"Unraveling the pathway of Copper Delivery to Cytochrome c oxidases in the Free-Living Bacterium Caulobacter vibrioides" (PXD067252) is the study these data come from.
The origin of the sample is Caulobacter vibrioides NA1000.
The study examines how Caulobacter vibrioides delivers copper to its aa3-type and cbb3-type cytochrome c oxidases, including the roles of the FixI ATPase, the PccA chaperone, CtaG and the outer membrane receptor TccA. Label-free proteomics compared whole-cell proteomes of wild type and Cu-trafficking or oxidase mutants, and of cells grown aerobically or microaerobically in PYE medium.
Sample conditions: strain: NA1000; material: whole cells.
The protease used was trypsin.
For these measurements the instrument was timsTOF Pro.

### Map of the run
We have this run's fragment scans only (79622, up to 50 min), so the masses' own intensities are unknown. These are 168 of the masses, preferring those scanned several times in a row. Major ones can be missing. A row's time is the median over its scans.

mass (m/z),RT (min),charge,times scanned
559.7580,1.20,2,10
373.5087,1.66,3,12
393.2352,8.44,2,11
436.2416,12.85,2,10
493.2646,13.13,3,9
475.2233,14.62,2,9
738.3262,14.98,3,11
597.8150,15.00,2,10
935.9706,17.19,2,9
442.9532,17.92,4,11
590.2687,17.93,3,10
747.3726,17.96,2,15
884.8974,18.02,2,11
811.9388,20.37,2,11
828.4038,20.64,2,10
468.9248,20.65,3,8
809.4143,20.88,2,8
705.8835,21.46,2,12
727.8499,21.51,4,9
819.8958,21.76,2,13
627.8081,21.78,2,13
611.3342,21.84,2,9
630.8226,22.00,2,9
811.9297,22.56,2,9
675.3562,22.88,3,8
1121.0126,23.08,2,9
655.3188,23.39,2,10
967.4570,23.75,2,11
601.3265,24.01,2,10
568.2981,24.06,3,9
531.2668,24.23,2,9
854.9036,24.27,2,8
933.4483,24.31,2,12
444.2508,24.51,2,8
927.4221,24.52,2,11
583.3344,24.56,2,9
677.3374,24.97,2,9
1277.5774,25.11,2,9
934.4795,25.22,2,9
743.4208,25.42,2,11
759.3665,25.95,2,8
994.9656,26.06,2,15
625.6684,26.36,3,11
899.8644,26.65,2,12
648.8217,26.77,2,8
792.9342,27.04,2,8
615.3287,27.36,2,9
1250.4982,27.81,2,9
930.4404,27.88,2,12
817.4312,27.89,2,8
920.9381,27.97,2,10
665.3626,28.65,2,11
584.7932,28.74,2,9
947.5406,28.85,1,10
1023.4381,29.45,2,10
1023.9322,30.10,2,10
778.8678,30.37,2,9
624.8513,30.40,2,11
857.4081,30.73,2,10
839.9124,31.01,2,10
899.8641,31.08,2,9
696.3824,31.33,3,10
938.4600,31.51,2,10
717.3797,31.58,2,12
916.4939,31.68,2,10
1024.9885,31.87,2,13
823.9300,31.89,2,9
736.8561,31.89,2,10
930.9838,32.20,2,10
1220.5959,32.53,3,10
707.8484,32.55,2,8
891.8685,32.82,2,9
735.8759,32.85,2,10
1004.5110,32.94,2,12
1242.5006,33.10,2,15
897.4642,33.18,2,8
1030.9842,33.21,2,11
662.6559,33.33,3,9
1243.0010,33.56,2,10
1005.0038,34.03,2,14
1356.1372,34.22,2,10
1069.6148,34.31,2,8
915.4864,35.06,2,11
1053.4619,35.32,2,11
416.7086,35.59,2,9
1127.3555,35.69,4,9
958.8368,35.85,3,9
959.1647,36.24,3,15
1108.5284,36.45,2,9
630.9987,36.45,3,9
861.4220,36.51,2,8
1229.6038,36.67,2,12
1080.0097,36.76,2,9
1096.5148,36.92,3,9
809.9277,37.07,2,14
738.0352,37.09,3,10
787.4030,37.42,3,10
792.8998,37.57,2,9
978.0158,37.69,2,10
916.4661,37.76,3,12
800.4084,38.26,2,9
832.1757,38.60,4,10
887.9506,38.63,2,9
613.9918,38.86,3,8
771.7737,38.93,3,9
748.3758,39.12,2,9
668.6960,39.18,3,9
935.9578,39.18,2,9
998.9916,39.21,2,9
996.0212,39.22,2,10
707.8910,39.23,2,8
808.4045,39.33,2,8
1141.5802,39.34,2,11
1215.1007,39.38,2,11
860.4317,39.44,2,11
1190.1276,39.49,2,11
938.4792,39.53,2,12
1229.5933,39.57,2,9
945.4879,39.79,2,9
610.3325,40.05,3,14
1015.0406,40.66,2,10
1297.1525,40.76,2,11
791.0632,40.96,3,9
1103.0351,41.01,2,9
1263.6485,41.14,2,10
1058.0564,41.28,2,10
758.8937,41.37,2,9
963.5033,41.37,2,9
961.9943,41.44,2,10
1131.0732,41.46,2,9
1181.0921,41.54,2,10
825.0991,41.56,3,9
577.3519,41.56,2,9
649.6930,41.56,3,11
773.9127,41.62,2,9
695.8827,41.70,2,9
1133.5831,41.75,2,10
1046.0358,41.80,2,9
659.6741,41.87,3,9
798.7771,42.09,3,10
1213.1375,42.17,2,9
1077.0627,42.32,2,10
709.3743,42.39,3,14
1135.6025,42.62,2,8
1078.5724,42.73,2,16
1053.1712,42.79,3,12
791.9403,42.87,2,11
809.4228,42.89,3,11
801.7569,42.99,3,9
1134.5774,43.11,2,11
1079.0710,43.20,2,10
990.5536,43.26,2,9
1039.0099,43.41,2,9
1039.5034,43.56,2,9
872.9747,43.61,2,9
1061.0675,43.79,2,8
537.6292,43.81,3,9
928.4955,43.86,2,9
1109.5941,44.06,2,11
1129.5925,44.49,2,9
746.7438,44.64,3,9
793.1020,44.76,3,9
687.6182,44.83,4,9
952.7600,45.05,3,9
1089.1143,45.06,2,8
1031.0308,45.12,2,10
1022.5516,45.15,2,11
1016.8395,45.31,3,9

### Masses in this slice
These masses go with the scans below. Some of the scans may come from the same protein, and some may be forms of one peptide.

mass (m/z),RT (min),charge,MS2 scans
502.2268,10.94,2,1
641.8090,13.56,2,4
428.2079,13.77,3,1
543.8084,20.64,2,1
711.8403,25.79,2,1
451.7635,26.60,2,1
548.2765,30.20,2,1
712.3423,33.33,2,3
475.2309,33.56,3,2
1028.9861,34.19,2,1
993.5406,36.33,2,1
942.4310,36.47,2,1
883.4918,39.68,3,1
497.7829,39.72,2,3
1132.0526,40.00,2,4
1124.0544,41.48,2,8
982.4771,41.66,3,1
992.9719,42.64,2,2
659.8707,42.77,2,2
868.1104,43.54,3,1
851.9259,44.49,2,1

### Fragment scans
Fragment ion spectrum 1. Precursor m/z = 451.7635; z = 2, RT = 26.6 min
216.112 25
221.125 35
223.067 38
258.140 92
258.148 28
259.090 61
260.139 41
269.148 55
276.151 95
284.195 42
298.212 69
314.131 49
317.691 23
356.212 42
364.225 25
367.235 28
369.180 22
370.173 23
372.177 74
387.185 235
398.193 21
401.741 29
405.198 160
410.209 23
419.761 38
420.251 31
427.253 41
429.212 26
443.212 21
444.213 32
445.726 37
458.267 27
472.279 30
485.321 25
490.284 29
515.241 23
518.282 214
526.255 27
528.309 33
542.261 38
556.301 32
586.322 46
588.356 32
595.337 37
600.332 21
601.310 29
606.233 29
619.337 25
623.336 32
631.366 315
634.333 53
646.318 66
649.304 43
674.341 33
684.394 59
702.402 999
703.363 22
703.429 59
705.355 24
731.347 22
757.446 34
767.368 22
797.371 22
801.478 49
Shortlist:
#1 TVALIEEK (0.99)
Source protein: Lysine--tRNA ligase (lysS, B8GXH3)
Explained peaks:
* 258.15 = y2-18
* 259.09 = int. EE
* 284.20 = int. VAL
* 298.21 = int. ALI
* 367.24 = b4-18
* 372.18 = int. IEE
* 387.19 = y3-18
* 405.20 = y3
* 427.25 = int. ALIE
* 518.28 = y4
* 631.37 = y5
* 684.39 = y6-18
* 702.40 = y6
* 801.48 = y7

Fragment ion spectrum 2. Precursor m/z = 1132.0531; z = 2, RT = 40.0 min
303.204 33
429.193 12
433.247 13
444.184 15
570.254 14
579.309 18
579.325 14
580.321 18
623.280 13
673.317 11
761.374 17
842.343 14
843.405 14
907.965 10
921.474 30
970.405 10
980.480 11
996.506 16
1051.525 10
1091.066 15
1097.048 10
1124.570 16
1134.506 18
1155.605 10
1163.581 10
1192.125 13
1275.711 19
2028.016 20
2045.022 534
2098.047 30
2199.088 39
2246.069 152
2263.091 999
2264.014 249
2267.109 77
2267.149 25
Shortlist:
#1 AM[Oxidation]PAGTQDAELIQNEVFEVGK (0.90)
Source protein: Lysine--tRNA ligase (lysS, B8GXH3)
Explained peaks:
* 303.20 = y3
* 444.18 = b5
* 570.25 = int. PAGTQD
* 579.31 = y5
* 842.34 = b9-17
* 921.47 = y8
* 970.41 = b10-18
* 1275.71 = y11
* 2028.02 = y19-17
* 2045.02 = y19
* 2263.09 = prec

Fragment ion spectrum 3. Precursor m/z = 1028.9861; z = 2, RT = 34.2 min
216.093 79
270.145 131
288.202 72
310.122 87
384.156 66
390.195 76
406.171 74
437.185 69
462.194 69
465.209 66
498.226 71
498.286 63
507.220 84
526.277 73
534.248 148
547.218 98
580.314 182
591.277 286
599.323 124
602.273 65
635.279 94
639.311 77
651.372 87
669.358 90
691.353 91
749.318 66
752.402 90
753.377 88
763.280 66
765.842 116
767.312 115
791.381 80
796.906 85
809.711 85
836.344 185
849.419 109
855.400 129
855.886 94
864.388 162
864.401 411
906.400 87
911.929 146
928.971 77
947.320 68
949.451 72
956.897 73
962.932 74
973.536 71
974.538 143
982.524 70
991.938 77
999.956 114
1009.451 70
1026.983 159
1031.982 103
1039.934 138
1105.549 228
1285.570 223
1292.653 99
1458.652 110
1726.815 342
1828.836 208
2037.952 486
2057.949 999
Shortlist:
#1 AYANSGAMSVGSIGSIGGSQDK (0.90)
Source protein: Flagellar hook-basal body complex protein FliE (fliE, Q9A9M3)
Explained peaks:
* 390.20 = y3
* 507.22 = b5
* 534.25 = y5
* 547.22 = b6-17
* 591.28 = y6
* 635.28 = b7
* 791.38 = y8
* 911.93 = y20^2+
* 1009.45 = b11
* 1105.55 = y12

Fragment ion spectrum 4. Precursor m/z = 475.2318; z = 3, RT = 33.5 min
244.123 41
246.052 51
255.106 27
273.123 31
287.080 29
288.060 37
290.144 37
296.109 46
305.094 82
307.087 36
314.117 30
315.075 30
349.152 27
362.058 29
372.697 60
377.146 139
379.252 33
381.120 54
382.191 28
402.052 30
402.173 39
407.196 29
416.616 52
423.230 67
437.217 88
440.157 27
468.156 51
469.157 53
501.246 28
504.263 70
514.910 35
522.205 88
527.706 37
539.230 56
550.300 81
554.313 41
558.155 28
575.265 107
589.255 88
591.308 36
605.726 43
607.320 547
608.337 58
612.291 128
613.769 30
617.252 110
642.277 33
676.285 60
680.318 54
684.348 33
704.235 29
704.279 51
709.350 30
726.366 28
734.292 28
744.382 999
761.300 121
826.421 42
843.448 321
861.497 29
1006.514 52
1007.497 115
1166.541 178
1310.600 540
Shortlist:
#1 ISGC[Carbamidomethyl]YVHGLFDR (0.99)
Source protein: Cobyric acid synthase (cobQ, A0A0H3C8A6)
Explained peaks:
* 273.12 = y2-17
* 287.08 = int. SGC[Carbamidomethyl]-18
* 290.14 = y2
* 305.09 = int. SGC[Carbamidomethyl]
* 372.70 = y6^2+
* 437.22 = y3
* 468.16 = int. SGC[Carbamidomethyl]Y
* 550.30 = y4
* 575.27 = y9-17^2+
* 607.32 = y5
* 612.29 = y10^2+
* 680.32 = b6
* 726.37 = y6-18
* 744.38 = y6
* 826.42 = y7-17
* 843.45 = y7
* 1006.51 = y8
* 1166.54 = y9
* 1310.60 = y11

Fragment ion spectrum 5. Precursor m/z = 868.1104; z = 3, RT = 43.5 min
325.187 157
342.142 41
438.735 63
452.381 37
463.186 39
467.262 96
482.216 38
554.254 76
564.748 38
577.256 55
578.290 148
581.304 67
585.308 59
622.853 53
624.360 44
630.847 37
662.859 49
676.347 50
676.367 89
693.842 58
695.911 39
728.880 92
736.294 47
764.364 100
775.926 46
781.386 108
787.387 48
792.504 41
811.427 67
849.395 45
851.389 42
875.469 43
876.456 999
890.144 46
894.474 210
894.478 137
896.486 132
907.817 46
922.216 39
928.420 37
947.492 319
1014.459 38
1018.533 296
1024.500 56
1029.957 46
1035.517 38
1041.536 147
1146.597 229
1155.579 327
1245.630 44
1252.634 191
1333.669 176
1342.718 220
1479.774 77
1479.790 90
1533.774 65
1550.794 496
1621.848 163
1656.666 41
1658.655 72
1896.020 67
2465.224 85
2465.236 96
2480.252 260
Shortlist: none found

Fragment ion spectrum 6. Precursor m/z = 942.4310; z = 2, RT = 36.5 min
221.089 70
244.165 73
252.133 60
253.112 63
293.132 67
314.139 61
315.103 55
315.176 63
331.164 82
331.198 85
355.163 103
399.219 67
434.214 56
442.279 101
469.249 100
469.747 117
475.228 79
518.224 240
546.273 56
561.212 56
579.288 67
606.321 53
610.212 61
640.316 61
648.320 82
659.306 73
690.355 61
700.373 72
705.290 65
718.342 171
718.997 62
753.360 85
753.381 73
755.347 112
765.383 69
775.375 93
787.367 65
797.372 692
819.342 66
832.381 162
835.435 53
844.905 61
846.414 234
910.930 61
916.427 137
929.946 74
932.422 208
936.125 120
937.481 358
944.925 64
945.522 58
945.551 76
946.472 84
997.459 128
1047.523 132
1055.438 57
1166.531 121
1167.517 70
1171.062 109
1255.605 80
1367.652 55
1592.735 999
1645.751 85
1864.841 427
Shortlist:
#1 YGAPESLSYYM[Oxidation]FQSPK (0.99)
Source protein: Lysine--tRNA ligase (lysS, B8GXH3)
Explained peaks:
* 221.09 = b2
* 244.17 = y2
* 331.20 = y3
* 355.16 = int. GAPE
* 518.22 = b5
* 606.32 = y5
* 640.32 = y10^2+
* 718.34 = b7
* 753.36 = y6
* 787.37 = b8-18
* 832.38 = y14^2+
* 916.43 = y7
* 1166.53 = y9
* 1592.74 = y13
* 1645.75 = y14-18

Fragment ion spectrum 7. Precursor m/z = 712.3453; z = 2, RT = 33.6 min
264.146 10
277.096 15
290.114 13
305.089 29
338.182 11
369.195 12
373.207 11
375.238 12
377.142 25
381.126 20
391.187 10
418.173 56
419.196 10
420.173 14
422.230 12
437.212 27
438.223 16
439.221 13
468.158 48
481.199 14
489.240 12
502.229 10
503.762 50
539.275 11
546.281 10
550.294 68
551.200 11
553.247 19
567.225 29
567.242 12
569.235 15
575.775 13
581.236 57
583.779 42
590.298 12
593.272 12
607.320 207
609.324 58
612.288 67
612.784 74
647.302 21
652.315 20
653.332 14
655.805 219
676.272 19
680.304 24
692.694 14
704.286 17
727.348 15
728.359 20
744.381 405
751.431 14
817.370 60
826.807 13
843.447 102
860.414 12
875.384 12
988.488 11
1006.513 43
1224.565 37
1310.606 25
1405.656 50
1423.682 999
The same neutral mass as scan 4, at another charge and at about the same time. The peaks in common include scan 4's y3, y4, y5, y6, y7, y8, y10^2+ and y11.
Shortlist:
#1 ISGC[Carbamidomethyl]YVHGLFDR (0.99)
Source protein: Cobyric acid synthase (cobQ, A0A0H3C8A6)
Explained peaks:
* 381.13 = int. GC[Carbamidomethyl]Y
* 418.17 = b4
* 419.20 = y3-18
* 422.23 = y7^2+
* 437.21 = y3
* 468.16 = int. SGC[Carbamidomethyl]Y
* 503.76 = y8^2+
* 550.29 = y4
* 553.25 = a5
* 581.24 = b5
* 583.78 = y9^2+
* 590.30 = y5-17
* 607.32 = y5
* 612.29 = y10^2+
* 612.78 = y10^2+ iso1
* 652.32 = a6
* 655.81 = y11^2+
* 680.30 = b6
* 727.35 = y6-17
* 744.38 = y6
* 817.37 = b7
* 843.45 = y7
* 988.49 = y8-18
* 1006.51 = y8
* 1310.61 = y11
* 1423.68 = prec

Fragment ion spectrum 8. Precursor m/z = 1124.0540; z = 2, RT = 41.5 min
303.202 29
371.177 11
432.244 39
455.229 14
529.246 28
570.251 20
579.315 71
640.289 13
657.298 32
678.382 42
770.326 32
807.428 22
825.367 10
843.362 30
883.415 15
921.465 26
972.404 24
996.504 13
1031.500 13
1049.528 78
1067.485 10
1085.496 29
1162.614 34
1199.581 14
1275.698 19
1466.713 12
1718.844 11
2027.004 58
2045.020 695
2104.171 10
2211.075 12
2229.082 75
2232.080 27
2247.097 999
Compared with scan 2, the neutral mass is about 16.00 Da lighter. Recurring here: that scan's y3, y5, y8, y11 and y19.
Shortlist:
#1 AMPAGTQDAELIQNEVFEVGK (0.99)
Source protein: Lysine--tRNA ligase (lysS, B8GXH3)
Explained peaks:
* 303.20 = y3
* 371.18 = b4
* 432.24 = y4
* 529.25 = b6
* 570.25 = int. PAGTQD
* 579.32 = y5
* 640.29 = b7-17
* 657.30 = b7
* 678.38 = y6
* 807.43 = y7
* 825.37 = b9-18
* 843.36 = b9
* 921.47 = y8
* 972.40 = b10
* 1031.50 = y9-18
* 1049.53 = y9
* 1067.49 = b11-18
* 1085.50 = b11
* 1162.61 = y10
* 1275.70 = y11
* 1718.84 = y15
* 2027.00 = y19-18
* 2045.02 = y19
* 2247.10 = prec

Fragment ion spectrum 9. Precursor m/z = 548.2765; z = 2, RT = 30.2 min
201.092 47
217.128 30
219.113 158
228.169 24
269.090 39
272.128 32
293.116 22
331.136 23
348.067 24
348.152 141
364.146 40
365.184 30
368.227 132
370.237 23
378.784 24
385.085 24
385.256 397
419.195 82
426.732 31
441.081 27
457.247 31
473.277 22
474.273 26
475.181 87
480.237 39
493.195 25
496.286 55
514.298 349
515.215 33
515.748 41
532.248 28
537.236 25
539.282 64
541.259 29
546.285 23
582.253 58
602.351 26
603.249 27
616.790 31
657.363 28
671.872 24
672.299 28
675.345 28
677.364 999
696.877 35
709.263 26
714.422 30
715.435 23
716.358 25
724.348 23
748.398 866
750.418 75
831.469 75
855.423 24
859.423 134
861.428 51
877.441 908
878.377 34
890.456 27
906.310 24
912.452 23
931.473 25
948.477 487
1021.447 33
Shortlist:
#1 FAEAYEPLR (0.99)
Source protein: Methyl-accepting chemotaxis protein (CCNA_02940, A0A0H3CDH7)
Explained peaks:
* 219.11 = b2
* 348.15 = b3
* 368.23 = y3-17
* 385.26 = y3
* 419.20 = b4
* 493.20 = int. EAYE
* 496.29 = y4-18
* 514.30 = y4
* 582.25 = b5
* 677.36 = y5
* 748.40 = y6
* 859.42 = y7-18
* 877.44 = y7
* 948.48 = y8

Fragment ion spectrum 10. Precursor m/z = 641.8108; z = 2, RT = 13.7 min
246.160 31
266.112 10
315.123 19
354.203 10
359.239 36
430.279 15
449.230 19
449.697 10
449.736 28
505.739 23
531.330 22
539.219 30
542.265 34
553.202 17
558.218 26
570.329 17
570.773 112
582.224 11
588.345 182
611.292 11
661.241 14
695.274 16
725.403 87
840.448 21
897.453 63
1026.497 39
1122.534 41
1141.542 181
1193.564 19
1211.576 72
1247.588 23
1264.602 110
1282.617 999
Shortlist:
#1 AAGGEGDHGTALAR (0.99)
Source protein: Conserved membrane spanning protein (CCNA_03122, A0A0H3CE02)
Explained peaks:
* 246.16 = y2
* 354.20 = y7-18^2+
* 359.24 = y3
* 430.28 = y4
* 449.23 = y9^2+
* 531.33 = y5
* 542.27 = y11^2+
* 558.22 = b7
* 570.33 = y6-18
* 570.77 = y12^2+
* 588.35 = y6
* 695.27 = b8
* 725.40 = y7
* 897.45 = y9
* 1026.50 = y10
* 1122.53 = y12-18
* 1193.56 = y13-18
* 1211.58 = y13
* 1282.62 = prec

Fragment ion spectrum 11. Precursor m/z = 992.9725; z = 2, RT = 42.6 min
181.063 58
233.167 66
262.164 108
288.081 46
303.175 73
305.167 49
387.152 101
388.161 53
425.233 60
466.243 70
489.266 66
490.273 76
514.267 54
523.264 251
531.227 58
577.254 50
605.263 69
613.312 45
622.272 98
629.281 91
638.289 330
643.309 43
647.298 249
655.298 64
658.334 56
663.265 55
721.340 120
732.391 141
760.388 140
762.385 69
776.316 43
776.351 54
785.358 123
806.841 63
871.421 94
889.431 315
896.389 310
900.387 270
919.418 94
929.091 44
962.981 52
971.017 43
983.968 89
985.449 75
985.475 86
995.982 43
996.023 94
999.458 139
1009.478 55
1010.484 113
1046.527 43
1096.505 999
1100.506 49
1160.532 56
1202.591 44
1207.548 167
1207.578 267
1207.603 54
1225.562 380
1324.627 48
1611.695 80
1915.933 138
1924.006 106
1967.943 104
Shortlist: unassigned

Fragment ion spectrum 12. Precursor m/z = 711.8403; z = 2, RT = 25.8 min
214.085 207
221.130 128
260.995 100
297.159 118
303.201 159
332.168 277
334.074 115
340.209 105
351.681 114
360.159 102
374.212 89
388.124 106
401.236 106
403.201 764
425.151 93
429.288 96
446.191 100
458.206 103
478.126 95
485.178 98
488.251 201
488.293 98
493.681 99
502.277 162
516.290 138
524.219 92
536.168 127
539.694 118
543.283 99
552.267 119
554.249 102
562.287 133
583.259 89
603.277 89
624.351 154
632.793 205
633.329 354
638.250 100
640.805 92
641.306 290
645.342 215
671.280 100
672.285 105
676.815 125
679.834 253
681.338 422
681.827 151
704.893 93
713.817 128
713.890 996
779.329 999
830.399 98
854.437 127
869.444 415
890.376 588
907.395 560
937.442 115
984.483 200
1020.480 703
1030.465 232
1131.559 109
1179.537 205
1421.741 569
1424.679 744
Shortlist:
#1 AALM[Oxidation]IQGC[Carbamidomethyl]GSDVGK (0.90)
Source protein: Cobyric acid synthase (cobQ, A0A0H3C8A6)
Explained peaks:
* 303.20 = y3
* 374.21 = int. LM[Oxidation]I
* 403.20 = b4
* 488.29 = a5
* 516.29 = b5
* 562.29 = y6
* 640.81 = y12^2+
* 779.33 = y8
* 890.38 = y9-17
* 907.40 = y9
* 1020.48 = y10

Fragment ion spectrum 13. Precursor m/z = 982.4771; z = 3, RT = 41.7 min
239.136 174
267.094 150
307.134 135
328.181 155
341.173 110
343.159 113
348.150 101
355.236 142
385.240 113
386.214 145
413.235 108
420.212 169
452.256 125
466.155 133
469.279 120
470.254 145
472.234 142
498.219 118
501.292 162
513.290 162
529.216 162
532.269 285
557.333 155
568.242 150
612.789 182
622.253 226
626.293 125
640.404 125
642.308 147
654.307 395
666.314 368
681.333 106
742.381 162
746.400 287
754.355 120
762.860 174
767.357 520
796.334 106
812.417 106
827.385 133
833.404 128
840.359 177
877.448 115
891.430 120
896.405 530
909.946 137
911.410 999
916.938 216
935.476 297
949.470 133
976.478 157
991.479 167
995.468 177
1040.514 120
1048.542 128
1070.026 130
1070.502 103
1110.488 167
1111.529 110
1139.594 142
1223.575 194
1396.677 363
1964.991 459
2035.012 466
Shortlist:
#1 VADPDGVEGAPGTSEGLGLLDVETVM[Oxidation]TGDK (0.90)
Source protein: Cobyric acid synthase (cobQ, A0A0H3C8A6)
Explained peaks:
* 343.16 = int. GVEG
* 420.21 = y4
* 498.22 = b5
* 654.31 = b7
* 666.31 = y6
* 767.36 = y7
* 840.36 = b9
* 896.41 = y8
* 911.41 = b10
* 976.48 = prec-18^3+
* 995.47 = y9
* 1110.49 = y10
* 1223.58 = y11
* 2035.01 = y20
Probably mixed in: ALGLETC[Carbamidomethyl]ATLGMLTADQAK, charge 2, m/z 982.49; its peaks: b4 355.24, y5 532.27, y7 746.40, y8 877.45

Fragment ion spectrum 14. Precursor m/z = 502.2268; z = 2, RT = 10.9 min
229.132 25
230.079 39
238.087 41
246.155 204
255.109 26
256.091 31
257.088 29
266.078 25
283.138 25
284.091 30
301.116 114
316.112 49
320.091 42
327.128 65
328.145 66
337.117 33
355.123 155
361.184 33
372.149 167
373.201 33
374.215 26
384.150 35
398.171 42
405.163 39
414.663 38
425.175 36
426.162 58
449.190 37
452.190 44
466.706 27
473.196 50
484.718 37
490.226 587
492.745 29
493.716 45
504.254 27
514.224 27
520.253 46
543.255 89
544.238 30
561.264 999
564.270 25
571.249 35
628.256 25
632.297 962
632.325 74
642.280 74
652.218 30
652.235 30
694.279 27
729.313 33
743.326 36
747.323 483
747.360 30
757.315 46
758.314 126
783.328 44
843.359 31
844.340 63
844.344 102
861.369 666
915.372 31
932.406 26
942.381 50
Shortlist:
#1 AANDAAEDAR (0.99)
Source protein: Methyl-accepting chemotaxis protein (CCNA_02940, A0A0H3CDH7)
Explained peaks:
* 229.13 = a3
* 230.08 = int. ND
* 246.16 = y2
* 301.12 = int. AND
* 316.11 = int. AED
* 355.12 = b4-17
* 361.18 = y3
* 372.15 = b4
* 425.18 = b5-18
* 426.16 = b5-17
* 466.71 = y9^2+
* 473.20 = y4-17
* 490.23 = y4
* 493.72 = prec-17^2+
* 514.22 = b6
* 543.26 = y5-18
* 544.24 = y5-17
* 561.26 = y5
* 632.30 = y6
* 729.31 = y7-18
* 747.32 = y7
* 843.36 = y8-18
* 844.34 = y8-17
* 861.37 = y8
* 915.37 = y9-17
* 932.41 = y9

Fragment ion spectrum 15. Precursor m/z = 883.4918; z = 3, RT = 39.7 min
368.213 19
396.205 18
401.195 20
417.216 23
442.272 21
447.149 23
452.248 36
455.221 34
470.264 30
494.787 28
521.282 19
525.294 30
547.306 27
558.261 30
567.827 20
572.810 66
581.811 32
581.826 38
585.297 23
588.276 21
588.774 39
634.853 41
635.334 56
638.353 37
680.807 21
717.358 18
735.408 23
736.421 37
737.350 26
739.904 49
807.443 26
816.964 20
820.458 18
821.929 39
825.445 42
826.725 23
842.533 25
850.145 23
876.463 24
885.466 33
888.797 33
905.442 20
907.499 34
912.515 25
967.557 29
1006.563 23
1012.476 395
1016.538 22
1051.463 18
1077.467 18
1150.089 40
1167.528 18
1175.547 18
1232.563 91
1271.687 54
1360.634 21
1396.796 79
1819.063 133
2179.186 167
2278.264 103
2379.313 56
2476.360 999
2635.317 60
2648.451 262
Shortlist:
#1 TAPTVDMNPVLLKPQSDIGAQVVVR (0.90)
Source protein: Cobyric acid synthase (cobQ, A0A0H3C8A6)
Explained peaks:
* 452.25 = b5-18
* 470.26 = b5
* 634.85 = y12^2+
* 1016.54 = b20-17^2+
* 1396.80 = y13
* 1819.06 = y17
* 2179.19 = y20
* 2278.26 = y21
* 2379.31 = y22
* 2476.36 = y23
* 2648.45 = prec

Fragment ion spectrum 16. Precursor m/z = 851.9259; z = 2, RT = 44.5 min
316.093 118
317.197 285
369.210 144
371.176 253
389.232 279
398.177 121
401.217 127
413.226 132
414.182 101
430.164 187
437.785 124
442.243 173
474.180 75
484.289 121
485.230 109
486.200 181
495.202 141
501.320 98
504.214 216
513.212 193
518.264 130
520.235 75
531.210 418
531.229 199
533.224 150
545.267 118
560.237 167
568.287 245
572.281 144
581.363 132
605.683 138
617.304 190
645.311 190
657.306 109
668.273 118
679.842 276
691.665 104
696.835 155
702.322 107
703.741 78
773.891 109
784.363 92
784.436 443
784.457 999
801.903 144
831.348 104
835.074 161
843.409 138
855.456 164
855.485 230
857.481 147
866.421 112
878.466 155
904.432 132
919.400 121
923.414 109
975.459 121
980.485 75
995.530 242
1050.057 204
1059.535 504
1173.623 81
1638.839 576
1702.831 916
Shortlist:
#1 TGWADLGM[Oxidation]APWLAAAR (0.90)
Source protein: Cobyric acid synthase (cobQ, A0A0H3C8A6)
Explained peaks:
* 317.20 = y3
* 398.18 = b4-18
* 442.24 = int. WLAA
* 484.29 = y5-17
* 501.32 = y5
* 513.21 = b5-18
* 531.23 = b5
* 679.84 = y13^2+
* 784.36 = b8-64
* 784.44 = y7
* 843.41 = prec-17^2+
* 855.49 = y8
* 919.40 = b9
* 1059.54 = y10
* 1702.83 = prec

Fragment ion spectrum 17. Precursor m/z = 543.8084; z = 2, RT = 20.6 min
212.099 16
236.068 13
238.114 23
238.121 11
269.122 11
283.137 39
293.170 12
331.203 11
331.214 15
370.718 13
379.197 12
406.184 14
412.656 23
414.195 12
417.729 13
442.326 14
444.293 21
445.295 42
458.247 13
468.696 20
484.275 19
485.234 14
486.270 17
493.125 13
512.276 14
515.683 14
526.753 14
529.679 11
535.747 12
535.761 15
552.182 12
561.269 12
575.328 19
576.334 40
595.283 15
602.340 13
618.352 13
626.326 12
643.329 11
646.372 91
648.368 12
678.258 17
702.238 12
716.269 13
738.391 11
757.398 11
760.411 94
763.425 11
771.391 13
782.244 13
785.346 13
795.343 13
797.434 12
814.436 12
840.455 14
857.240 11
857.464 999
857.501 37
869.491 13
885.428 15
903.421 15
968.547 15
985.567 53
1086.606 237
Shortlist:
#1 TKPNAMIGVR (0.99)
Source protein: Conserved membrane spanning protein (CCNA_03122, A0A0H3CE02)
Explained peaks:
* 331.21 = y3
* 444.29 = y4
* 512.28 = b5
* 575.33 = y5
* 643.33 = b6
* 646.37 = y6
* 738.39 = b7-18
* 760.41 = y7
* 840.46 = y8-17
* 857.46 = y8
* 968.55 = y9-17
* 985.57 = y9
* 1086.61 = prec

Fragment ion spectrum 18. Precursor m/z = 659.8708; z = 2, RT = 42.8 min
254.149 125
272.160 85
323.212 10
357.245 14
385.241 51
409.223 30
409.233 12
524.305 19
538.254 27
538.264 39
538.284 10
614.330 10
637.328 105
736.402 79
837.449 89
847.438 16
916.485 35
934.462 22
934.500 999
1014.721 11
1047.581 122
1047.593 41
Shortlist:
#1 ASLLPTVVESFR (0.99)
Source protein: Cobyric acid synthase (cobQ, A0A0H3C8A6)
Explained peaks:
* 254.15 = b3-18
* 272.16 = b3
* 385.24 = b4
* 409.22 = y3
* 524.31 = y9^2+
* 538.26 = y4
* 637.33 = y5
* 736.40 = y6
* 837.45 = y7
* 916.49 = y8-18
* 934.50 = y8
* 1047.58 = y9

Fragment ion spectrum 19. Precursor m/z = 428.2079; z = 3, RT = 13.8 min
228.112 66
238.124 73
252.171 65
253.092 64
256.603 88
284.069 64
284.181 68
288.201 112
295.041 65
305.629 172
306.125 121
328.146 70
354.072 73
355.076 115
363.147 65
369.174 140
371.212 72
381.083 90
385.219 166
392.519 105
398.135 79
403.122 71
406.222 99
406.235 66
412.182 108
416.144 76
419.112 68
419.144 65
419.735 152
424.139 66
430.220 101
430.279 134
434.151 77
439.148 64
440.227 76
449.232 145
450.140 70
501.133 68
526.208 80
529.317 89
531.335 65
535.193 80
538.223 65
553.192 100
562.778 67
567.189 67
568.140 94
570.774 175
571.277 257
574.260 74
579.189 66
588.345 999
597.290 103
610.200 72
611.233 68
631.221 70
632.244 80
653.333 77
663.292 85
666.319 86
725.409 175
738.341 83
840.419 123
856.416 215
Same neutral mass as scan 10, at another charge and at about the same time. The peaks in common include that scan's y4, y5, y6, y7, y9^2+ and y12^2+.
Shortlist:
#1 AAGGEGDHGTALAR (0.99)
Source protein: Conserved membrane spanning protein (CCNA_03122, A0A0H3CE02)
Explained peaks:
* 430.28 = y4
* 440.23 = y9-18^2+
* 449.23 = y9^2+
* 531.34 = y5
* 570.77 = y12^2+
* 588.35 = y6
* 597.29 = y13-18^2+
* 725.41 = y7
* 840.42 = y8

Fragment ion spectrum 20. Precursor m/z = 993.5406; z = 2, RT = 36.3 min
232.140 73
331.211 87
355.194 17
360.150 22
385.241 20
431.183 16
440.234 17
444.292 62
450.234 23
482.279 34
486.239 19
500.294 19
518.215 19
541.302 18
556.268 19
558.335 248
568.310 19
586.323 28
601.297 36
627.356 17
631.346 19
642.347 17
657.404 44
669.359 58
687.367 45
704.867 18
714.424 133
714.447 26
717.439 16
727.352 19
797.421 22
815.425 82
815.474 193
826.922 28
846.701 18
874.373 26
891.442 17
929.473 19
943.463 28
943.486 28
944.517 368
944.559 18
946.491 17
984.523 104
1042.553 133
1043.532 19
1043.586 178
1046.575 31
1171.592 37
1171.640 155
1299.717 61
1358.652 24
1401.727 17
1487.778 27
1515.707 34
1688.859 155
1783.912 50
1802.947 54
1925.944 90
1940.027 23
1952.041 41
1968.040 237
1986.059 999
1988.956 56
Shortlist:
#1 ALISNSTQQVETGVNLVGR (0.99)
Source protein: Methyl-accepting chemotaxis protein (CCNA_02940, A0A0H3CDH7)
Explained peaks:
* 232.14 = y2
* 331.21 = y3
* 385.24 = b4
* 444.29 = y4
* 558.34 = y5
* 568.31 = b6-18
* 586.32 = b6
* 657.40 = y6
* 669.36 = b7-18
* 687.37 = b7
* 714.42 = y7
* 797.42 = b8-18
* 815.43 = b8
* 815.47 = y8
* 943.49 = b9
* 944.52 = y9
* 984.52 = prec-18^2+
* 1042.55 = b10
* 1043.59 = y10
* 1171.59 = b11
* 1171.64 = y11
* 1487.78 = y14
* 1688.86 = y16
* 1986.06 = prec

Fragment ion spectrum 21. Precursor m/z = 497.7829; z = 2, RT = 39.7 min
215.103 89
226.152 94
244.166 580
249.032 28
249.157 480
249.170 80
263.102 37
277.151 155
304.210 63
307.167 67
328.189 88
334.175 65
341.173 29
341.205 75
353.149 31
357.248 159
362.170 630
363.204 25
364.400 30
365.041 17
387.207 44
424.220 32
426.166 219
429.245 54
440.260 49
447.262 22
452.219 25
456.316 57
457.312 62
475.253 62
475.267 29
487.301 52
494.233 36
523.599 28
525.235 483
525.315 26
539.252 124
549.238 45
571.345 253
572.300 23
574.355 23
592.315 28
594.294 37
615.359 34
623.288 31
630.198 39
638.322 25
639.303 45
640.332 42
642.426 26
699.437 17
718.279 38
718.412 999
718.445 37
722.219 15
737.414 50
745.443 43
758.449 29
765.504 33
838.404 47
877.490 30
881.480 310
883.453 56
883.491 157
Shortlist:
#1 LYFDVIPK (0.99)
Source protein: Lysine--tRNA ligase (lysS, B8GXH3)
Explained peaks:
* 215.10 = int. DV
* 244.17 = y2
* 249.16 = a2
* 263.10 = int. FD
* 277.15 = b2
* 328.19 = int. DVI
* 357.25 = y3
* 362.17 = int. FDV
* 424.22 = b3
* 426.17 = int. YFD
* 456.32 = y4
* 475.25 = int. FDVI
* 525.24 = int. YFDV
* 539.25 = b4
* 571.35 = y5
* 638.32 = b5
* 718.41 = y6
* 881.48 = y7

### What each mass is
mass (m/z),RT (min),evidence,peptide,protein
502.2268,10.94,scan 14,AANDAAEDAR,Methyl-accepting chemotaxis protein (A0A0H3CDH7)
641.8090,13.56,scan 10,AAGGEGDHGTALAR,Conserved membrane spanning protein (A0A0H3CE02)
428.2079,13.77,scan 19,AAGGEGDHGTALAR,Conserved membrane spanning protein (A0A0H3CE02)
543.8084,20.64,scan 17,TKPNAMIGVR,Conserved membrane spanning protein (A0A0H3CE02)
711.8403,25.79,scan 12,AALM[Oxidation]IQGC[Carbamidomethyl]GSDVGK,cobQ
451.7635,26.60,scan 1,TVALIEEK,lysS
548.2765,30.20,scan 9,FAEAYEPLR,Methyl-accepting chemotaxis protein (A0A0H3CDH7)
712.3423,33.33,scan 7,ISGC[Carbamidomethyl]YVHGLFDR,cobQ
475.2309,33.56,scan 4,ISGC[Carbamidomethyl]YVHGLFDR,cobQ
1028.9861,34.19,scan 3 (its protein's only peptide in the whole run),AYANSGAMSVGSIGSIGGSQDK,fliE (rests on one peptide)
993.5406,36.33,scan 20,ALISNSTQQVETGVNLVGR,Methyl-accepting chemotaxis protein (A0A0H3CDH7)
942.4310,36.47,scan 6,YGAPESLSYYM[Oxidation]FQSPK,lysS
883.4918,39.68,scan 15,TAPTVDMNPVLLKPQSDIGAQVVVR,cobQ
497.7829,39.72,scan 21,LYFDVIPK,lysS
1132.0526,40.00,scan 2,AM[Oxidation]PAGTQDAELIQNEVFEVGK,lysS
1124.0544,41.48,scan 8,AMPAGTQDAELIQNEVFEVGK,lysS
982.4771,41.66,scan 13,VADPDGVEGAPGTSEGLGLLDVETVM[Oxidation]TGDK,cobQ
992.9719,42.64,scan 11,unassigned,-
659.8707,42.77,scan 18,ASLLPTVVESFR,cobQ
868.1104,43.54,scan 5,unassigned,-
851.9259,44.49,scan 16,TGWADLGM[Oxidation]APWLAAAR,cobQ

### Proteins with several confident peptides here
- Scans 1, 2, 6, 8 and 21: 4 peptides of Lysine--tRNA ligase (lysS, B8GXH3). These scans cover residues 337-352, 357-364, 484-504 and 543-550 of its 552 residues.
- Scans 4, 7, 12, 13, 15, 16 and 18: 6 peptides of Cobyric acid synthase (cobQ, A0A0H3C8A6). These scans cover residues 2-15, 67-91, 108-119, 215-230, 342-371 and 421-432 of its 484 residues.
- Scans 9, 14 and 20: 3 peptides of Methyl-accepting chemotaxis protein (CCNA_02940, A0A0H3CDH7). These scans cover residues 192-201, 249-257 and 423-441 of its 534 residues.
- Scans 10, 17 and 19: 2 peptides of Conserved membrane spanning protein (CCNA_03122, A0A0H3CE02). These scans cover residues 78-91 and 139-148 of its 225 residues.